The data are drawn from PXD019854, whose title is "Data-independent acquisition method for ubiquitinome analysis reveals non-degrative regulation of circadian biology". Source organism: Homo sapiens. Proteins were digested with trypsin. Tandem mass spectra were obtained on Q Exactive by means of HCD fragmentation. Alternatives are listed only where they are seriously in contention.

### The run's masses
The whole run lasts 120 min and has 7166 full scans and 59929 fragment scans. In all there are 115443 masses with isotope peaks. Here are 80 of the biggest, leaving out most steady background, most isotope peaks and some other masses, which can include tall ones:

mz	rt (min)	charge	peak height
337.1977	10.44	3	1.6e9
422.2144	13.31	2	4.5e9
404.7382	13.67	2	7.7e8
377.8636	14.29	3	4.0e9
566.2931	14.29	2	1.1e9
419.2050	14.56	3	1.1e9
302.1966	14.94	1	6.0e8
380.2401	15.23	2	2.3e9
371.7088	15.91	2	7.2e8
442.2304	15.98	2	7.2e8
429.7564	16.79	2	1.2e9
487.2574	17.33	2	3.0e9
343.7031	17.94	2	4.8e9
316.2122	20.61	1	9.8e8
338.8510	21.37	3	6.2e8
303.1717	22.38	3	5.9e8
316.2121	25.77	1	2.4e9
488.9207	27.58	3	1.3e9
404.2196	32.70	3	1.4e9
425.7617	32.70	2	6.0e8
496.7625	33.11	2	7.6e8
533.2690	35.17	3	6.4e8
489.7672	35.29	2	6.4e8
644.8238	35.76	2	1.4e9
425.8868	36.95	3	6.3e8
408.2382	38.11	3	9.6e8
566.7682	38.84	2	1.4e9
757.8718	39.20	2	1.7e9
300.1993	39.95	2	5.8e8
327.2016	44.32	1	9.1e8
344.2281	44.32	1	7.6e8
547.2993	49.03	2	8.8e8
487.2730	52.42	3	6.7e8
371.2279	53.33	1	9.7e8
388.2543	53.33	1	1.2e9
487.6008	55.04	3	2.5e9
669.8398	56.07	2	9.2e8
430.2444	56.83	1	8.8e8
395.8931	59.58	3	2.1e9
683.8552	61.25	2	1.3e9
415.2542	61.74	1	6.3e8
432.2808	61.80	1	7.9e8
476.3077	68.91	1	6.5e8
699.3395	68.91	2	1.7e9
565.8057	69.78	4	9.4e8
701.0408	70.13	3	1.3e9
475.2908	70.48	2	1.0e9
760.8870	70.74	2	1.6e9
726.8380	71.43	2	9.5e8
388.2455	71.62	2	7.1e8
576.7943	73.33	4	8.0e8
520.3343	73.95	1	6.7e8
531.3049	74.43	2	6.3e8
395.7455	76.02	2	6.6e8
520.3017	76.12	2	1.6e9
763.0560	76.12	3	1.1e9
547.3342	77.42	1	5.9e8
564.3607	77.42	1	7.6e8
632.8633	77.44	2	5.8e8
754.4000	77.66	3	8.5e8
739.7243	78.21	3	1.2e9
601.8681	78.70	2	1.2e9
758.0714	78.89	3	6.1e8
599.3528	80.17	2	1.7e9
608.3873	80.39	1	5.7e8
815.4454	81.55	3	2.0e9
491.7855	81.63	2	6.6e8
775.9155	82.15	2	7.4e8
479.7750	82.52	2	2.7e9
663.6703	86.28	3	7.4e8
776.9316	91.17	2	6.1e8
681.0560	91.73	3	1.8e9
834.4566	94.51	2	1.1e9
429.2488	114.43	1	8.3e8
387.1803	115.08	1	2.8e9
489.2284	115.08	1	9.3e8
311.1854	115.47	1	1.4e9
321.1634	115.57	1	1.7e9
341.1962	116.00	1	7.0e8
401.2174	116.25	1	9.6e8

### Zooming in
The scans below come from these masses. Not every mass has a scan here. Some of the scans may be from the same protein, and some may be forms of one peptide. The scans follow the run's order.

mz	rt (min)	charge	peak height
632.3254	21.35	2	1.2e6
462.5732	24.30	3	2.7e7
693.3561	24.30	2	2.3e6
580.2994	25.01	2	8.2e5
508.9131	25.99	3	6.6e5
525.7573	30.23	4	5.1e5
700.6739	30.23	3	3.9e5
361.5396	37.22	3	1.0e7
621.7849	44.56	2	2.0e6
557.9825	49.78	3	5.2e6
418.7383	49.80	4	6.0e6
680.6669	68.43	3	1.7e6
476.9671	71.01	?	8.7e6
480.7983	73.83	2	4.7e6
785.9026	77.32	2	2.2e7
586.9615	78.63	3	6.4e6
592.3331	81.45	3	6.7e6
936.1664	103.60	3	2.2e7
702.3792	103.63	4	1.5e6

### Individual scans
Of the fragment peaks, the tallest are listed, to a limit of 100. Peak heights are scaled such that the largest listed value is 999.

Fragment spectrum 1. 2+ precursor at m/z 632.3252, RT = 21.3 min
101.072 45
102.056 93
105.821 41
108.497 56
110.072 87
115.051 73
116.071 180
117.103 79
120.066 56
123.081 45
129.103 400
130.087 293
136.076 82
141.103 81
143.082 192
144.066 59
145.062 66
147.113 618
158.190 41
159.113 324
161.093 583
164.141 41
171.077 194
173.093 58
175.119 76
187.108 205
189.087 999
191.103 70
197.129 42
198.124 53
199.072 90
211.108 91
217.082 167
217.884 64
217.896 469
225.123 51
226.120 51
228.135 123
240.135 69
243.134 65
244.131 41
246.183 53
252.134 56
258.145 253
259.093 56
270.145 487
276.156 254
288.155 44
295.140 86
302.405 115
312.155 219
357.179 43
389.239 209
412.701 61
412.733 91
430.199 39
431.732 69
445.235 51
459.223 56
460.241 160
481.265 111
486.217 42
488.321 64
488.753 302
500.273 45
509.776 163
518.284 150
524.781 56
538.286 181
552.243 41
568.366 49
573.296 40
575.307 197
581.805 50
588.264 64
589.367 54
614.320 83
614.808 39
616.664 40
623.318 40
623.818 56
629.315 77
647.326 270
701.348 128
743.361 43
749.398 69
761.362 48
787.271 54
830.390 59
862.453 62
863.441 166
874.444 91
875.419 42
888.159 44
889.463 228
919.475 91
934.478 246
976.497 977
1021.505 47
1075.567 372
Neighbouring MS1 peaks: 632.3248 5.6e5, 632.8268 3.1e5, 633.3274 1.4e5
ID: TSVSK[GG]EELEK (99%)
Identified fragments: 102.056 (imm E), 129.103 (y1-H2O+), 130.087 (y1-NH3+), 147.113 (y1+), 159.113 (int SV-CO), 161.093 (a2+), 171.077 (b2-H2O+), 187.108 (int SV), 189.087 (b2+), 225.123 (int EL-H2O), 243.134 (int EL), 258.145 (y2-H2O+), 259.093 (int EE), 270.145 (b3-H2O+), 276.156 (y2+), 288.155 (b3+), 357.179 (b4-H2O+), 389.239 (y3+), 445.235 (y6++), 459.223 (int SK[GG]E), 488.753 (y7++), 500.273 (y4-H2O+), 518.284 (y4+), 538.286 (y8++), 573.296 (y9-NH3++), 581.805 (y9++), 588.264 (int SK[GG]EE), 614.320 (int K[GG]EEL), 623.318 (parent-H2O++), 623.818 (parent-NH3++), 629.315 (y5-H2O+), 647.326 (y5+), 875.419 (b7+), 889.463 (y6+), 976.497 (y7+), 1075.567 (y8+)

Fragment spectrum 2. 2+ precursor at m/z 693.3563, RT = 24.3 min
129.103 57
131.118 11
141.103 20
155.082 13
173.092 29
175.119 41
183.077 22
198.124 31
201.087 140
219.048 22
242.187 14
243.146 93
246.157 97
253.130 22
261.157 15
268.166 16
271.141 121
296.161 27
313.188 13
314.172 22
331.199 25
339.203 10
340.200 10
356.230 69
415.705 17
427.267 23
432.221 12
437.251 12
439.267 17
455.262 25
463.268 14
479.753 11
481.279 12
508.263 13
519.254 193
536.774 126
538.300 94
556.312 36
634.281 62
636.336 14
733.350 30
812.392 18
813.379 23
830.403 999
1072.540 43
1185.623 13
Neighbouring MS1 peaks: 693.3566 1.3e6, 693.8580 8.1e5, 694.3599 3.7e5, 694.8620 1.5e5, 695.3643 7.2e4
ID: EALK[GG]PVDSGEAR (99%)
Identified fragments: 173.092 (a2+), 175.119 (y1+), 183.077 (b2-H2O+), 201.087 (b2+), 246.157 (y2+), 296.161 (b3-H2O+), 314.172 (b3+), 340.200 (int K[GG]P), 356.230 (int LK[GG]), 415.705 (y8++), 427.267 (int ALK[GG]), 432.221 (y4+), 439.267 (int K[GG]PV), 519.254 (y5+), 536.774 (y9++), 538.300 (b4-H2O+), 556.312 (b4+), 634.281 (y6+), 636.336 (b5-NH3+), 733.350 (y7+), 812.392 (y8-H2O+), 813.379 (y8-NH3+), 830.403 (y8+), 1072.540 (y9+), 1185.623 (y10+)

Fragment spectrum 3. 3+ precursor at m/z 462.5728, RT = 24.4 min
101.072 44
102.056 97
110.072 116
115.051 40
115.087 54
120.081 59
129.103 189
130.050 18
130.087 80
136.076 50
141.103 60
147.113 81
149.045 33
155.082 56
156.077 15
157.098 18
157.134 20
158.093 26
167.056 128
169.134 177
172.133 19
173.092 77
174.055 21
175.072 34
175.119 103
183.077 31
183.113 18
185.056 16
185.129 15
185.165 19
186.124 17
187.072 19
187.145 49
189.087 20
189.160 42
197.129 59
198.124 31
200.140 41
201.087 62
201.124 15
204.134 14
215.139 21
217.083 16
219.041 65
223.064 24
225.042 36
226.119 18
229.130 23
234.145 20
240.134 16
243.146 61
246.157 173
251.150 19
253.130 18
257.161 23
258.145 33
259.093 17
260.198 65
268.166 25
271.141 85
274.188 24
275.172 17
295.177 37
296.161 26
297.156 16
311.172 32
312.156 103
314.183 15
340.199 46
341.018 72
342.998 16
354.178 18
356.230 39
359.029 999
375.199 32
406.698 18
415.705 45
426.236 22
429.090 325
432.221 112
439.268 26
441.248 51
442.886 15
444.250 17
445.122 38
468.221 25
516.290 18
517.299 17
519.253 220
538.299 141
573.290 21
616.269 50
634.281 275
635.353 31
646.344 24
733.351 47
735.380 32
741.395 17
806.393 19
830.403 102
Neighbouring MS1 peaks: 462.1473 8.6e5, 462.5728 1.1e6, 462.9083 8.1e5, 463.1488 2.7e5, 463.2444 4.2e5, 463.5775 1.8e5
Same neutral mass as scan 2, at another charge and at about the same time. The peaks in common include scan 2's y1+, y2+, y4+, y5+, y6+, y7+, y8+ and y8++.
ID: EALK[GG]PVDSGEAR (99%)
Identified fragments: 102.056 (a1+), 158.093 (y1-NH3+), 173.092 (a2+), 175.119 (y1+), 183.077 (b2-H2O+), 201.087 (b2+), 229.130 (y2-NH3+), 246.157 (y2+), 296.161 (b3-H2O+), 312.156 (int PVD), 375.199 (y3+), 406.698 (y8-H2O++), 415.705 (y8++), 432.221 (y4+), 439.268 (int K[GG]PV), 519.253 (y5+), 538.299 (b4-H2O+), 616.269 (y6-H2O+), 634.281 (y6+), 635.353 (b5-H2O+), 733.351 (y7+), 830.403 (y8+)

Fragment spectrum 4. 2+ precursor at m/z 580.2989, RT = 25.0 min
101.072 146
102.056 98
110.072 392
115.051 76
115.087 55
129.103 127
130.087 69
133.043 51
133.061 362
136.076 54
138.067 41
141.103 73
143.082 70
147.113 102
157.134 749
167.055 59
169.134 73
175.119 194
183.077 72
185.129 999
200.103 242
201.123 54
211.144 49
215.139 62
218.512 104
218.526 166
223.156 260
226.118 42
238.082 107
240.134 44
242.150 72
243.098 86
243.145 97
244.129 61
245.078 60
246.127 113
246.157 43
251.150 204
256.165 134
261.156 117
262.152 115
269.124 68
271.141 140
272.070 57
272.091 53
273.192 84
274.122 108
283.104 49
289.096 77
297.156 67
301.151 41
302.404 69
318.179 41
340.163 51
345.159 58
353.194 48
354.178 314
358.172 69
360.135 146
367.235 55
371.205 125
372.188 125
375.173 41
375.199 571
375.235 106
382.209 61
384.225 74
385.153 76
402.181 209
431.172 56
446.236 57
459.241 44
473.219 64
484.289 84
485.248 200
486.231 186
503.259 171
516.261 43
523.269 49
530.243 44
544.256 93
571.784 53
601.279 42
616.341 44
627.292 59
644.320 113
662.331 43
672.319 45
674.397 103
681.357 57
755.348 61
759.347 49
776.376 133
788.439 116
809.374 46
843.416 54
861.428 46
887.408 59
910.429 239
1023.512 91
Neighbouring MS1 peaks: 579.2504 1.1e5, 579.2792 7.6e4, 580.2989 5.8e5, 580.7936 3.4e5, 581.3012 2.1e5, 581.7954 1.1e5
ID: LAAQC[Carbamidomethyl]IQK[GG]N (99%)
Identified fragments: 101.072 (imm Q), 115.051 (y1-H2O+), 133.043 (imm C(cam)), 133.061 (y1+), 157.134 (a2+), 185.129 (b2+), 256.165 (b3+), 271.141 (int AAQ), 358.172 (y2-NH3+), 360.135 (int AQC[Carbamidomethyl]), 375.199 (y2+), 384.225 (b4+), 402.181 (int QC[Carbamidomethyl]I), 431.172 (int AAQC[Carbamidomethyl]), 473.219 (int AQC[Carbamidomethyl]I), 484.289 (int IQK[GG]), 485.248 (y3-H2O+), 486.231 (y3-NH3+), 503.259 (y3+), 516.261 (a5+), 530.243 (int QC[Carbamidomethyl]IQ), 544.256 (b5+), 571.784 (parent-NH3++), 616.341 (y4+), 644.320 (int C[Carbamidomethyl]IQK[GG]), 759.347 (y5-NH3+), 776.376 (y5+), 887.408 (y6-NH3+)

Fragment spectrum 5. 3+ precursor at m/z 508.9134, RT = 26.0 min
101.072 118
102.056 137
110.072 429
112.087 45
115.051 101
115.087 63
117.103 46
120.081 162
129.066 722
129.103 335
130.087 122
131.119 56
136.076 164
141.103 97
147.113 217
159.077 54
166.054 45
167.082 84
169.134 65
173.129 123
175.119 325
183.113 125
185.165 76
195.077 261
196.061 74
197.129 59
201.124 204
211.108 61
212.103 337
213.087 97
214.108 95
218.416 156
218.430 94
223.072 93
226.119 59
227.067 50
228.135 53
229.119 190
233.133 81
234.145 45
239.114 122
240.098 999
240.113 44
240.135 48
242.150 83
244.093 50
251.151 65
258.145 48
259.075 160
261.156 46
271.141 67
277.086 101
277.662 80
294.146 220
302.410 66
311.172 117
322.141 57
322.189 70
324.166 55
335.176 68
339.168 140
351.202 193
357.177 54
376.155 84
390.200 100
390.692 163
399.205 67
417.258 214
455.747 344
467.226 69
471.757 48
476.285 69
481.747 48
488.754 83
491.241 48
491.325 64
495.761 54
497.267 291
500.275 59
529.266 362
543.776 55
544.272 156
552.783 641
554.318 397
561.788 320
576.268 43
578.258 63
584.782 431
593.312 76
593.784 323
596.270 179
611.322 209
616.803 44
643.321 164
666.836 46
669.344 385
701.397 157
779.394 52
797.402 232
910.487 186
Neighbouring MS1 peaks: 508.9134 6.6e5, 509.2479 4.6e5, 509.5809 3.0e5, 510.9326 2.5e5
ID: [Gln->pyro-Glu]-QQVEM[Oxidation]LQDHK[GG]R (99%)
Identified fragments: 101.072 (imm Q), 102.056 (imm E), 110.072 (imm H), 112.087 (imm R-NH3), 175.119 (y1+), 201.124 (int VE-CO), 211.108 (int VE-H2O), 212.103 (a2+), 223.072 (b2-NH3+), 228.135 (int QV), 229.119 (int VE), 240.098 (b2+), 242.150 (int LQ), 244.093 (int QD), 259.075 (int EM[Oxidation]-H2O), 277.086 (int EM[Oxidation]), 277.662 (y3++), 311.172 (a3+), 322.141 (b3-NH3+), 335.176 (y4++), 339.168 (b3+), 357.177 (int QVE), 376.155 (int VEM[Oxidation]), 390.200 (y5-H2O++), 390.692 (y5-NH3++), 399.205 (y5++), 417.258 (y2+), 455.747 (y6++), 497.267 (y7-CH4SO++), 529.266 (y7++), 554.318 (y3+), 561.788 (y8-CH4SO++), 584.782 (y8-H2O++), 593.784 (y8++), 611.322 (y9-CH4SO++), 643.321 (y9++), 669.344 (y4+), 779.394 (y5-H2O+), 797.402 (y5+), 910.487 (y6+)

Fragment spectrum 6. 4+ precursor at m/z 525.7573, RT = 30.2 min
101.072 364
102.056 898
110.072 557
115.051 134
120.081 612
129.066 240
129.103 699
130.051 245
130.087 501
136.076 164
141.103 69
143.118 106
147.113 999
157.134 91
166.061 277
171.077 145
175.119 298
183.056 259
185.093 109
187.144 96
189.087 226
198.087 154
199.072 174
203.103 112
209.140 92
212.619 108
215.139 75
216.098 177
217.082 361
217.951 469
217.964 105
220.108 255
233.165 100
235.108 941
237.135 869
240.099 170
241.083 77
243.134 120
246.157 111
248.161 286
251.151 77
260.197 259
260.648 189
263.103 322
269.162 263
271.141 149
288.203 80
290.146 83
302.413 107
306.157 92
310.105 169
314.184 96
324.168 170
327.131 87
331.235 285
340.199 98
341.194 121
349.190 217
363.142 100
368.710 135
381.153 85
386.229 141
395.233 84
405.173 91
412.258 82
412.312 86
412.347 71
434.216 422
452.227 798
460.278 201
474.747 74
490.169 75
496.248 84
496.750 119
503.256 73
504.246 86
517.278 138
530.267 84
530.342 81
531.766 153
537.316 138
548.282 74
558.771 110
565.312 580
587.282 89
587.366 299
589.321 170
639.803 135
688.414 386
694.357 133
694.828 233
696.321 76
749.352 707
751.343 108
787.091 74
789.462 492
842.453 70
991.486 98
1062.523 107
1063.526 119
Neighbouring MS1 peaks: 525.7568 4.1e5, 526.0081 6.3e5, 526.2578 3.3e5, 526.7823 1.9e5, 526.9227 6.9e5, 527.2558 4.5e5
ID: VHSQLEQSEAK[GG]C[Carbamidomethyl]EEALK (99%)
Identified fragments: 101.072 (imm Q), 102.056 (imm E), 110.072 (imm H), 129.103 (y1-H2O+), 130.087 (y1-NH3+), 147.113 (y1+), 209.140 (a2+), 237.135 (b2+), 260.197 (y2+), 306.157 (b3-H2O+), 324.168 (b3+), 331.235 (y3+), 434.216 (b4-H2O+), 452.227 (b4+), 460.278 (y4+), 496.248 (y7++), 531.766 (y8++), 537.316 (a5+), 548.282 (b5-NH3+), 565.312 (b5+), 587.282 (y9-H2O++), 589.321 (y5+), 639.803 (y10++), 694.357 (b6+), 694.828 (y11-H2O++), 749.352 (y6+), 991.486 (y7+), 1062.523 (y8+), 1063.526 (y8+ isotope)

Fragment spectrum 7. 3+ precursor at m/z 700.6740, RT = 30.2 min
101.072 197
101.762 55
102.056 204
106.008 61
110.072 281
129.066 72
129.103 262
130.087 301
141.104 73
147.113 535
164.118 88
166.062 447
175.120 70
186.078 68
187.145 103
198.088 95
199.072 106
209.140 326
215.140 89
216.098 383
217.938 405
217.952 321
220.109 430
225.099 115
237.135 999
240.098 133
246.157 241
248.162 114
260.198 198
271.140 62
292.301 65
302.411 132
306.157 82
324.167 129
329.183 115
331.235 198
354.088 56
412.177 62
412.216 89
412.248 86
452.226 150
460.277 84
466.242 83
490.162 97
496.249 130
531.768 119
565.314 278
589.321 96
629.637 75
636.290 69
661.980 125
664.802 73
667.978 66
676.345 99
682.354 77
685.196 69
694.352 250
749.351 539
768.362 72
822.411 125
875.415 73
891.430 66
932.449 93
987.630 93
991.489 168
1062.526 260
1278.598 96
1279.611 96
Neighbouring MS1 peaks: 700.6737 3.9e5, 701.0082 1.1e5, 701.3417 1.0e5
The same neutral mass as scan 6, at another charge and at about the same time. The peaks in common include scan 6's y3+, y4+, y5+, y6+, y7+, y7++, y8+ and y8++.
ID: VHSQLEQSEAK[GG]C[Carbamidomethyl]EEALK (99%)
Identified fragments: 101.072 (imm Q), 102.056 (imm E), 110.072 (imm H), 129.103 (y1-H2O+), 130.087 (y1-NH3+), 147.113 (y1+), 198.088 (int SQ-H2O), 209.140 (a2+), 216.098 (int SQ), 225.099 (int HS), 237.135 (b2+), 260.198 (y2+), 306.157 (b3-H2O+), 324.167 (b3+), 329.183 (int SQL), 331.235 (y3+), 452.226 (b4+), 460.277 (y4+), 466.242 (int HSQL), 490.162 (int C[Carbamidomethyl]EEA), 496.249 (y7++), 531.768 (y8++), 565.314 (b5+), 589.321 (y5+), 694.352 (b6+), 749.351 (y6+), 768.362 (y12++), 822.411 (b7+), 891.430 (b8-H2O+), 932.449 (y15++), 991.489 (y7+), 1062.526 (y8+), 1278.598 (y10+), 1279.611 (y10+ isotope)

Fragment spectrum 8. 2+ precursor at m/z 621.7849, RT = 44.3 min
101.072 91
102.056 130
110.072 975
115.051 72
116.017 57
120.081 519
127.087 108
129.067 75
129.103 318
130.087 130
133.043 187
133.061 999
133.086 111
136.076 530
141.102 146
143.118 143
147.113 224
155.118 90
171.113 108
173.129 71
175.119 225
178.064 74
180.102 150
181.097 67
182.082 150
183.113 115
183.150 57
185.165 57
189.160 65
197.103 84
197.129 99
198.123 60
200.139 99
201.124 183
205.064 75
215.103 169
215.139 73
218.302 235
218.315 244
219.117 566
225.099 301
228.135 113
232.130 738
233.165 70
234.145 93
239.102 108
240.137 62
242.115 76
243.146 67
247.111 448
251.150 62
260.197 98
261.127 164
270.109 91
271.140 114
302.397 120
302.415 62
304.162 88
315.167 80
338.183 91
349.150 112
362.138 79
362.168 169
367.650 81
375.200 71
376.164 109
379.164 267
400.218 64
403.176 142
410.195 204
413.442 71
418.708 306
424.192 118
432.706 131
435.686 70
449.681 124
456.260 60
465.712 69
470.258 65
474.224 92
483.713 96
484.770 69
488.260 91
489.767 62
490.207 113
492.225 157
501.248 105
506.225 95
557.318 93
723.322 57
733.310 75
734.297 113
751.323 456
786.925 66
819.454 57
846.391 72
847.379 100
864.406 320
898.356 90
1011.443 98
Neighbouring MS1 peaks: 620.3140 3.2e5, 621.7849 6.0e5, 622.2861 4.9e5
ID: C[Carbamidomethyl]K[GG]SNFIM[Oxidation]VN (99%)
Identified fragments: 115.051 (y1-H2O+), 120.081 (imm F), 133.043 (a1+), 133.061 (y1+), 215.103 (y2-NH3+), 232.130 (y2+), 315.167 (y3-CH4SO+), 349.150 (int SNF), 362.138 (y3-NH3+), 367.650 (b5-NH3++), 375.200 (int NFI), 376.164 (b5++), 379.164 (y3+), 403.176 (b2+), 424.192 (b6-NH3++), 432.706 (b6++), 490.207 (b3+), 506.225 (b7++), 723.322 (a5+), 733.310 (b5-H2O+), 734.297 (b5-NH3+), 751.323 (b5+), 846.391 (b6-H2O+), 847.379 (b6-NH3+), 864.406 (b6+), 1011.443 (b7+)

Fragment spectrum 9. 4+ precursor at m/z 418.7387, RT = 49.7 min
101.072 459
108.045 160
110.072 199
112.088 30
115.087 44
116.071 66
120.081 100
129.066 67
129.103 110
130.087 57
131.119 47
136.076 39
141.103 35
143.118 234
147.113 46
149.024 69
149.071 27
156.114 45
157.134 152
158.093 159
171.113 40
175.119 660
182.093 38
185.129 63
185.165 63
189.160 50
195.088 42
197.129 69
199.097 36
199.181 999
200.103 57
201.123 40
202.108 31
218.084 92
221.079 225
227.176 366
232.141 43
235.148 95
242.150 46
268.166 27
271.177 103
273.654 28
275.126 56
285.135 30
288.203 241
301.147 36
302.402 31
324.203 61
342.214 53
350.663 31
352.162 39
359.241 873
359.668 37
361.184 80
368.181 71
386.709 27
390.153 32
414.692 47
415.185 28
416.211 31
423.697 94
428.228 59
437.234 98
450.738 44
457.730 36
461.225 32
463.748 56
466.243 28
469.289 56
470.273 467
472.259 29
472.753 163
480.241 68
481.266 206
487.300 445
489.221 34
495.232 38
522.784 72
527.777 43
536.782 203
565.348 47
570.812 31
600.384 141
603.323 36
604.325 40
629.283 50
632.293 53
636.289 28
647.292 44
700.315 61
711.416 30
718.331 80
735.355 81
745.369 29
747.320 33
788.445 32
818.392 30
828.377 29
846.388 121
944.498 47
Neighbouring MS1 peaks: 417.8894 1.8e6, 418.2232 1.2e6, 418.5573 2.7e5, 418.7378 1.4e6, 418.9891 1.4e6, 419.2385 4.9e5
ID: LIVDHHGTAQLQALR (99%)
Identified fragments: 101.072 (imm Q), 110.072 (imm H), 112.088 (imm R-NH3), 157.134 (int AL-CO), 158.093 (y1-NH3+), 175.119 (y1+), 185.129 (int AL), 195.088 (int HG), 199.181 (a2+), 200.103 (int AQ), 227.176 (b2+), 242.150 (int QL), 271.177 (y2-NH3+), 275.126 (int HH), 288.203 (y2+), 342.214 (y3-NH3+), 352.162 (int VDH), 359.241 (y3+), 386.709 (b7++), 390.153 (int DHH), 428.228 (b8-H2O++), 437.234 (b8++), 463.748 (b9-H2O++), 469.289 (y4-H2O+), 470.273 (y4-NH3+), 472.753 (b9++), 487.300 (y4+), 489.221 (int VDHH), 527.777 (b10-H2O++), 536.782 (b10++), 600.384 (y5+), 711.416 (y6-NH3+), 944.498 (b9+)

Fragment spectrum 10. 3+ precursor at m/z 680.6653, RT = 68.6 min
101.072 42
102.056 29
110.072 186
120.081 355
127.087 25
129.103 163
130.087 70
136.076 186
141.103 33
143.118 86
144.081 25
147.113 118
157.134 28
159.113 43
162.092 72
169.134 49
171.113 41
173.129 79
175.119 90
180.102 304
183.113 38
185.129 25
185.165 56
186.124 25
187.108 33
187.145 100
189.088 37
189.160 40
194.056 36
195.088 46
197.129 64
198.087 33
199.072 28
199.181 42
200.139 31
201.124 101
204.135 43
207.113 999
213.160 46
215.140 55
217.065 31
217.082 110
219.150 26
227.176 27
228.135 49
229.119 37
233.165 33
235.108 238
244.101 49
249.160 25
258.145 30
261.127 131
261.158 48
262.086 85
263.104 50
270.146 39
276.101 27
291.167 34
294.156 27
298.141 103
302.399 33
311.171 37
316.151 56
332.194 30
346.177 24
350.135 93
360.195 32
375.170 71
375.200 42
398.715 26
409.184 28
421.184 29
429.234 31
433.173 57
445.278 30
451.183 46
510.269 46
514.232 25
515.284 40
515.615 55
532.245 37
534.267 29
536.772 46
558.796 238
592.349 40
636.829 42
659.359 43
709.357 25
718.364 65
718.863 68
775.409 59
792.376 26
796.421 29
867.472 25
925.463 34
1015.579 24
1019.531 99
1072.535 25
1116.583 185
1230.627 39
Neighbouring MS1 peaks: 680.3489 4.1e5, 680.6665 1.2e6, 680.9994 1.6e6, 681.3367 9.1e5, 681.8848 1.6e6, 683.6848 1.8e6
ID: SFDTVIM[Oxidation]NPPFGTK[GG]NNK (99%)
Identified fragments: 120.081 (imm F), 129.103 (y1-H2O+), 130.087 (y1-NH3+), 147.113 (y1+), 207.113 (a2+), 235.108 (b2+), 261.158 (y2+), 298.141 (int DTV-H2O), 316.151 (int DTV), 350.135 (b3+), 360.195 (int VIM[Oxidation]), 375.170 (int IM[Oxidation]N), 375.200 (y3+), 429.234 (int DTVI), 433.173 (b4-H2O+), 451.183 (b4+), 510.269 (y8++), 532.245 (b5-H2O+), 558.796 (y9++), 775.409 (y6+), 1019.531 (y8+), 1116.583 (y9+), 1230.627 (y10+)

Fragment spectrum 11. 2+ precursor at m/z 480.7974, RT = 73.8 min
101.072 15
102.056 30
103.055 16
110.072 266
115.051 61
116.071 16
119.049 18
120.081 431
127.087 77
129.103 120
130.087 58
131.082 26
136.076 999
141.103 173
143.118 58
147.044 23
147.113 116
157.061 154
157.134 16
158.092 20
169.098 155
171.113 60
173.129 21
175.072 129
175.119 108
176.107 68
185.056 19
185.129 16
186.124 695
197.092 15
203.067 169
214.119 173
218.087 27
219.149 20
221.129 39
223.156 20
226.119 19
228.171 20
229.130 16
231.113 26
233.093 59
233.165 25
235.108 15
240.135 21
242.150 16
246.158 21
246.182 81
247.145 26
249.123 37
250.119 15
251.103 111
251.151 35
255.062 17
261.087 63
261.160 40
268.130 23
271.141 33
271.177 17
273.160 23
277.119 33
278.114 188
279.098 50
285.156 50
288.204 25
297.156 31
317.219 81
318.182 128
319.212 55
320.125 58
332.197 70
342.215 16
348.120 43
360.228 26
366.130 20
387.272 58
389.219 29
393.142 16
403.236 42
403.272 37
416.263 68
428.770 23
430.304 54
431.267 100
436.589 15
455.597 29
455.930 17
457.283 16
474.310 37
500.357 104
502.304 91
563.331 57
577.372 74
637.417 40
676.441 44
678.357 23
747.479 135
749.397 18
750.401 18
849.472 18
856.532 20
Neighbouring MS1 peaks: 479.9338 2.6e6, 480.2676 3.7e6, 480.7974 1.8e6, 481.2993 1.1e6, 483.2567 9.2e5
ID: NVAVFLAVK (98%)
Identified fragments: 120.081 (imm F), 129.103 (y1-H2O+), 130.087 (y1-NH3+), 147.113 (y1+), 186.124 (a2+), 197.092 (b2-NH3+), 214.119 (b2+), 228.171 (y2-H2O+), 246.182 (y2+), 268.130 (b3-NH3+), 285.156 (b3+), 317.219 (y3+), 318.182 (int AVF), 332.197 (int FLA), 360.228 (int VFL), 430.304 (y4+), 431.267 (int AVFL), 577.372 (y5+), 676.441 (y6+), 747.479 (y7+)

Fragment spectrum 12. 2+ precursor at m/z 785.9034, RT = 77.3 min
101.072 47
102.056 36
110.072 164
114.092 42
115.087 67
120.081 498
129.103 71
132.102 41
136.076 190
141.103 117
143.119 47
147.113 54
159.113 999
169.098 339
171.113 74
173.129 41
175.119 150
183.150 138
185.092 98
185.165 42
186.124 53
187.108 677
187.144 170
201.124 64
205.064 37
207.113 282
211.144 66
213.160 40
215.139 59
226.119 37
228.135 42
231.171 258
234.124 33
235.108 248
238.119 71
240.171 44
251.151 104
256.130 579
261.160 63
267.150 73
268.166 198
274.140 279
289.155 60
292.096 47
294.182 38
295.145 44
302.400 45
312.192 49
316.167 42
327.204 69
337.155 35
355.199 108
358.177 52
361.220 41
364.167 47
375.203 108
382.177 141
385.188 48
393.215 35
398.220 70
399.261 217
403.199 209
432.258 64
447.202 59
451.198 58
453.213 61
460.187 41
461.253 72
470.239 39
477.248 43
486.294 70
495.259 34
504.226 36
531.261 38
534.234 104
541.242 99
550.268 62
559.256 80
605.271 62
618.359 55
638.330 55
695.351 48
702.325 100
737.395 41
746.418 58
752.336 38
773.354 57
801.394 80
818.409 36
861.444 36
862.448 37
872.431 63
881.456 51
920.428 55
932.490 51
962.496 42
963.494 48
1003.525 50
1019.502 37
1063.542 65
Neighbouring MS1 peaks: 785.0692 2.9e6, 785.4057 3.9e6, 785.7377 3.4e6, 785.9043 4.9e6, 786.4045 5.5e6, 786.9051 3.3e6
ID: SVSFFAK[GG]GM[Oxidation]SPAVL (90%)
Identified fragments: 114.092 (y1-H2O+), 120.081 (imm F), 132.102 (y1+), 143.119 (int AV-CO), 159.113 (a2+), 169.098 (b2-H2O+), 171.113 (int AV), 185.092 (int SP), 187.108 (b2+), 205.064 (int GM[Oxidation]), 207.113 (int SF-CO), 213.160 (y2-H2O+), 231.171 (y2+), 235.108 (int SF), 256.130 (b3-H2O+), 267.150 (int FF-CO), 268.166 (int PAV), 274.140 (b3+), 292.096 (int GM[Oxidation]S), 295.145 (int FF), 355.199 (int SPAV), 364.167 (int SFF-H2O), 382.177 (int SFF), 399.261 (y4+), 403.199 (b4-H2O+), 447.202 (int K[GG]GM[Oxidation]), 453.213 (int SFFA), 461.253 (int FAK[GG]), 486.294 (y5+), 534.234 (int K[GG]GM[Oxidation]S), 550.268 (b5-H2O+), 881.456 (b7+), 932.490 (y8+), 1003.525 (y9+)

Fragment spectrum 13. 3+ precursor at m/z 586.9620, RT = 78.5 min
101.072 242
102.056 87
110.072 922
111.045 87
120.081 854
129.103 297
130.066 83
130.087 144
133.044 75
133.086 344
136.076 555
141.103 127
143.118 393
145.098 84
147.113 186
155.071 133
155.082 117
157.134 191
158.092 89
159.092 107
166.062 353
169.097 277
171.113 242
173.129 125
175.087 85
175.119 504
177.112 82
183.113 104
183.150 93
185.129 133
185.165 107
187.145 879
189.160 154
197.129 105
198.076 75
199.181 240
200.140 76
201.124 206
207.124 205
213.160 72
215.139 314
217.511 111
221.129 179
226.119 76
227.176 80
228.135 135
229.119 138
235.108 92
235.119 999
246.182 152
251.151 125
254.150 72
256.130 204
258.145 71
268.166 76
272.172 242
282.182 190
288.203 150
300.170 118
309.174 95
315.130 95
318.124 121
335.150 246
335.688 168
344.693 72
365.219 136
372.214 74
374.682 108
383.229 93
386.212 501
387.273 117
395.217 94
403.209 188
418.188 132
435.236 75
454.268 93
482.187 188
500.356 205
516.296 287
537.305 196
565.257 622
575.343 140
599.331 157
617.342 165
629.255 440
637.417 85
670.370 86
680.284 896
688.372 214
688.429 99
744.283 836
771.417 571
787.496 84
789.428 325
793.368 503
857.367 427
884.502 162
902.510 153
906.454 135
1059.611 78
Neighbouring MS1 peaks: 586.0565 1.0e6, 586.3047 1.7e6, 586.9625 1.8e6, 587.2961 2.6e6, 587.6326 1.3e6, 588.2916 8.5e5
ID: PHPAITATLLDFM[Oxidation]C[Carbamidomethyl]R (99%)
Identified fragments: 110.072 (imm H), 120.081 (imm F), 133.044 (imm C(cam)), 141.103 (int PA-CO), 157.134 (int AI-CO), 158.092 (y1-NH3+), 169.097 (int PA), 175.119 (y1+), 185.129 (int AI), 187.145 (int IT-CO), 197.129 (int IT-H2O), 199.181 (int LL-CO), 201.124 (int LD-CO), 207.124 (a2+), 215.139 (int IT), 227.176 (int LL), 229.119 (int LD), 235.119 (b2+), 282.182 (int PAI), 300.170 (b6-H2O++), 309.174 (b6++), 315.130 (y4++), 318.124 (y2-NH3+), 335.150 (y2+), 335.688 (b7-H2O++), 344.693 (b7++), 383.229 (int PAIT), 386.212 (b8-H2O++), 395.217 (b8++), 403.209 (b4+), 418.188 (y3-CH4SO+), 454.268 (int PAITA), 482.187 (y3+), 516.296 (b5+), 565.257 (y4-CH4SO+), 599.331 (b6-H2O+), 617.342 (b6+), 629.255 (y4+), 670.370 (b7-H2O+), 680.284 (y5-CH4SO+), 744.283 (y5+), 771.417 (b8-H2O+), 789.428 (b8+), 793.368 (y6-CH4SO+), 857.367 (y6+), 884.502 (b9-H2O+), 902.510 (b9+), 906.454 (y7-CH4SO+)

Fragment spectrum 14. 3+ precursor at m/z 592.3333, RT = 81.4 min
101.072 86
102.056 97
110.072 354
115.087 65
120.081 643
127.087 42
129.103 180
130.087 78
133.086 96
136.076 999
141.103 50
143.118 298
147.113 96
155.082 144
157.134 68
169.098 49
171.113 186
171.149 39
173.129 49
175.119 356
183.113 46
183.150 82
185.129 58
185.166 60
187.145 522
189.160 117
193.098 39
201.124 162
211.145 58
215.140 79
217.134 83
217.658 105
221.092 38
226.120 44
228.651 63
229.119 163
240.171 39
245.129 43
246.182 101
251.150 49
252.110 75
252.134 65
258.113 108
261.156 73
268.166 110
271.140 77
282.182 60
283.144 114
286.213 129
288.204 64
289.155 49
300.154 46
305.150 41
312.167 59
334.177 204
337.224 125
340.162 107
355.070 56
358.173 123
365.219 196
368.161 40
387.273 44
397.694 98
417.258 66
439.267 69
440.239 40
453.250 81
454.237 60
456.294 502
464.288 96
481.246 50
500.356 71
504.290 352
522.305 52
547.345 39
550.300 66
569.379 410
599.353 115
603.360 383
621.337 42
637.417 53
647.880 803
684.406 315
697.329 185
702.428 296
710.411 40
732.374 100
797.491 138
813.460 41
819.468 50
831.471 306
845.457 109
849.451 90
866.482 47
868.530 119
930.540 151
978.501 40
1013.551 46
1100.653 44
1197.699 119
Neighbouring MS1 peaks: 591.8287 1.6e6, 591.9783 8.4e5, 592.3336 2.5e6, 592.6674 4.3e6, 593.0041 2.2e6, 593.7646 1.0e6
ID: DK[GG]PGAGGPLALDIPALR (99%)
Identified fragments: 175.119 (y1+), 226.120 (int PGA), 228.651 (y4++), 268.166 (int GPL), 282.182 (int PLA), 283.144 (b5-H2O++), 288.204 (y2+), 300.154 (int ALD), 340.162 (b2-H2O+), 358.173 (b2+), 397.694 (b8++), 439.267 (y4-NH3+), 454.237 (b9++), 456.294 (y4+), 481.246 (b10-NH3++), 569.379 (y5+), 684.406 (y6+), 697.329 (b7+), 797.491 (y7+), 868.530 (y8+), 978.501 (b10+)

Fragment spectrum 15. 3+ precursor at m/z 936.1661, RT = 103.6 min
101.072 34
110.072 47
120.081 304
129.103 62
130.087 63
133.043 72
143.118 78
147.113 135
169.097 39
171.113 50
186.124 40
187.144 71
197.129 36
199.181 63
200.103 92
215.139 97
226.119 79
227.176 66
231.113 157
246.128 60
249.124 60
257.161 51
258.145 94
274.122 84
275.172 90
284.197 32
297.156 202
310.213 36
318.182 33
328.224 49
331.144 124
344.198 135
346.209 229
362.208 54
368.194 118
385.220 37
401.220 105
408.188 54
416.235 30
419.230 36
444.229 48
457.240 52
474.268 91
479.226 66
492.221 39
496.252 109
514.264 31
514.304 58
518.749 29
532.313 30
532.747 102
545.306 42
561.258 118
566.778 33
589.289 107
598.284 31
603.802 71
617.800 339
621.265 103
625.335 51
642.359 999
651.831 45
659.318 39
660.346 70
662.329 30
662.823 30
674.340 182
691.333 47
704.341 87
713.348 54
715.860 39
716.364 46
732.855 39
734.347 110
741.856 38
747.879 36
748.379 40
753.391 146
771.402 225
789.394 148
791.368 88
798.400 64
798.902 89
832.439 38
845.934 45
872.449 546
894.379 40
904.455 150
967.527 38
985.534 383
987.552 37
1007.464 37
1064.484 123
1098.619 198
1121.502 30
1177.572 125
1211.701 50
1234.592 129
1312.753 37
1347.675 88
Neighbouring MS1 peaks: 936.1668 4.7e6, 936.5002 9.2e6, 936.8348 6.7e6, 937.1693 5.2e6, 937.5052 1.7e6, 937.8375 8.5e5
ID: GLPQHEEIC[Carbamidomethyl]LGLFTLILTEPAQAQK (99%)
Identified fragments: 101.072 (imm Q), 110.072 (imm H), 120.081 (imm F), 129.103 (y1-H2O+), 130.087 (y1-NH3+), 133.043 (imm C(cam)), 143.118 (a2+), 147.113 (y1+), 169.097 (int PA), 171.113 (b2+), 187.144 (int TL-CO), 197.129 (int TL-H2O), 199.181 (int LI-CO), 200.103 (int AQ), 215.139 (int TL), 226.119 (int PQ), 227.176 (int LI), 231.113 (int FT-H2O), 246.128 (int IC[Carbamidomethyl]-CO), 249.124 (int FT), 257.161 (y2-H2O+), 258.145 (y2-NH3+), 274.122 (int IC[Carbamidomethyl]), 275.172 (y2+), 284.197 (int LGL), 297.156 (int PAQ), 310.213 (int TLI-H2O), 318.182 (int GLF), 328.224 (int TLI), 331.144 (int C[Carbamidomethyl]LG), 344.198 (int LFT-H2O), 346.209 (y3+), 362.208 (int LFT), 368.194 (int PAQA), 419.230 (int GLFT), 444.229 (int IC[Carbamidomethyl]LG), 457.240 (y4-NH3+), 474.268 (y4+), 492.221 (int PQHE), 496.252 (int PAQAQ), 532.747 (b9++), 545.306 (y5+), 589.289 (b10++), 617.800 (b11++), 621.265 (int PQHEE), 625.335 (y6-NH3+), 642.359 (y6+), 662.329 (b6+), 674.340 (b12++), 734.347 (int PQHEEI), 747.879 (b13++), 748.379 (b13++ isotope), 753.391 (y7-H2O+), 771.402 (y7+), 789.394 (b14-H2O++), 791.368 (b7+), 798.400 (b14++), 798.902 (b14++ isotope), 845.934 (b15-H2O++), 872.449 (y8+), 904.455 (b8+), 967.527 (y9-H2O+), 985.534 (y9+), 1064.484 (b9+), 1098.619 (y10+), 1177.572 (b10+), 1211.701 (y11+), 1234.592 (b11+), 1312.753 (y12+), 1347.675 (b12+)

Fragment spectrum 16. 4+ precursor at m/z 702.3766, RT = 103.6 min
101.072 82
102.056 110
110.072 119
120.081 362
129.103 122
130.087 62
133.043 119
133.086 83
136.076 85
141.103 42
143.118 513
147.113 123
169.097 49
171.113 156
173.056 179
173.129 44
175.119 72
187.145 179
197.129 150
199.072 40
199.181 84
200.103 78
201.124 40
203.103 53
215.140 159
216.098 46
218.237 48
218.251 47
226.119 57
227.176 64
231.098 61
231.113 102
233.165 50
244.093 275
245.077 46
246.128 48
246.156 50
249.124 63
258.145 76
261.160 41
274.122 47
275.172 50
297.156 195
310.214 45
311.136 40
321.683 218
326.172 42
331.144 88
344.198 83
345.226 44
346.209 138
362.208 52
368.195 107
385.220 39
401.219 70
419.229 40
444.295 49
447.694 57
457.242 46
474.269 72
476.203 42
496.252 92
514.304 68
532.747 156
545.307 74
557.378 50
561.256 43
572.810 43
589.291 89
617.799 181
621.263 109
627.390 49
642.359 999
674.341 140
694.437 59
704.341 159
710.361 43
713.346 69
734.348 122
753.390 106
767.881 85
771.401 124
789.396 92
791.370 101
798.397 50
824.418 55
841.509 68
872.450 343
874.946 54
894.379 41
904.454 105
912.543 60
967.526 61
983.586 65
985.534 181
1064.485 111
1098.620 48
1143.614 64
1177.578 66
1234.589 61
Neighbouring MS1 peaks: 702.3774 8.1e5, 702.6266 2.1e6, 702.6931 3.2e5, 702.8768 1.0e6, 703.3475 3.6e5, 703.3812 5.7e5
The same neutral mass as scan 15, at another charge and at about the same time. Shared peaks include that scan's y3+, y4+, y5+, y6+, y7+, y8+, y9+ and y10+.
ID: GLPQHEEIC[Carbamidomethyl]LGLFTLILTEPAQAQK (99%)
Identified fragments: 101.072 (imm Q), 102.056 (imm E), 110.072 (imm H), 120.081 (imm F), 129.103 (y1-H2O+), 130.087 (y1-NH3+), 133.043 (imm C(cam)), 141.103 (int PA-CO), 143.118 (a2+), 147.113 (y1+), 169.097 (int PA), 171.113 (b2+), 187.145 (int TL-CO), 197.129 (int TL-H2O), 199.181 (int LI-CO), 200.103 (int AQ), 203.103 (int TE-CO), 215.140 (int TL), 226.119 (int PQ), 227.176 (int LI), 231.098 (int TE), 231.113 (int FT-H2O), 233.165 (int LF-CO), 246.128 (int IC[Carbamidomethyl]-CO), 249.124 (int FT), 258.145 (y2-NH3+), 261.160 (int LF), 274.122 (int IC[Carbamidomethyl]), 275.172 (y2+), 297.156 (int PAQ), 321.683 (y6++), 331.144 (int C[Carbamidomethyl]LG), 344.198 (int LFT-H2O), 346.209 (y3+), 362.208 (int LFT), 368.195 (int PAQA), 419.229 (int GLFT), 457.242 (y4-NH3+), 474.269 (y4+), 496.252 (int PAQAQ), 532.747 (b9++), 545.307 (y5+), 589.291 (b10++), 617.799 (b11++), 621.263 (int PQHEE), 642.359 (y6+), 674.341 (b12++), 734.348 (int PQHEEI), 753.390 (y7-H2O+), 771.401 (y7+), 789.396 (b14-H2O++), 791.370 (b7+), 798.397 (b14++), 872.450 (y8+), 904.454 (b8+), 967.526 (y9-H2O+), 985.534 (y9+), 1064.485 (b9+), 1098.620 (y10+), 1177.578 (b10+), 1234.589 (b11+)
Looks chimeric with: DGALTLDEFC[Carbamidomethyl]AAFHLVVAR/3 at m/z 702.36, with 173.056 (b2+), 175.119 (y1+), 244.093 (b3+), 246.156 (y2+), 345.226 (y3+), 444.295 (y4+), 557.378 (y5+), 694.437 (y6+), 841.509 (y7+), 912.543 (y8+), 983.586 (y9+), 1143.614 (y10+)

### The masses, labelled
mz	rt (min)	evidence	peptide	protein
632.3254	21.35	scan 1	TSVSK[GG]EELEK	MYO18B
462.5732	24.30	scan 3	EALK[GG]PVDSGEAR	ELP6
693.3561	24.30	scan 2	EALK[GG]PVDSGEAR	ELP6
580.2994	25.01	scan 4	LAAQC[Carbamidomethyl]IQK[GG]N	MYO18B
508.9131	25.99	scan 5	[Gln->pyro-Glu]-QQVEM[Oxidation]LQDHK[GG]R	MYO18B
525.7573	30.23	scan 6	VHSQLEQSEAK[GG]C[Carbamidomethyl]EEALK	MYO18B
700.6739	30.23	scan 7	VHSQLEQSEAK[GG]C[Carbamidomethyl]EEALK	MYO18B
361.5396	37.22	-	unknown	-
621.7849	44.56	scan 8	C[Carbamidomethyl]K[GG]SNFIM[Oxidation]VN	NELFCD
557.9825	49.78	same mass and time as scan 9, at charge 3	LIVDHHGTAQLQALR	INTS3
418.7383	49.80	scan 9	LIVDHHGTAQLQALR	INTS3
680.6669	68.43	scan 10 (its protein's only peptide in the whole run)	SFDTVIM[Oxidation]NPPFGTK[GG]NNK	METTL5 (rests on one peptide)
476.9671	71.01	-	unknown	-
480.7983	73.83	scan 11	NVAVFLAVK	MYO18B
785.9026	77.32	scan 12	SVSFFAK[GG]GM[Oxidation]SPAVL	ELP6
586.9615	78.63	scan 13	PHPAITATLLDFM[Oxidation]C[Carbamidomethyl]R	INTS3
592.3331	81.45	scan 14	DK[GG]PGAGGPLALDIPALR	MYO18B
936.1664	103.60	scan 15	GLPQHEEIC[Carbamidomethyl]LGLFTLILTEPAQAQK	INTS3
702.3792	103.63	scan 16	GLPQHEEIC[Carbamidomethyl]LGLFTLILTEPAQAQK	INTS3

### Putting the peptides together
- Scans 1, 4, 5, 6, 7, 11 and 14: 6 peptides of Unconventional myosin-XVIIIb (MYO18B, Q8IUG5). These scans cover residues 1225-1241, 1364-1380, 1660-1670 and 1826-1852 of its 2567 residues.
- Scans 2, 3 and 12: 2 peptides of Elongator complex protein 6 (ELP6, Q0PNE2). These scans cover residues 124-135 and 253-266 of its 266 residues.
- Scans 9, 13, 15 and 16: 3 peptides of Integrator complex subunit 3 (INTS3, Q68E01). These scans cover residues 82-106, 216-230 and 426-440 of its 1043 residues.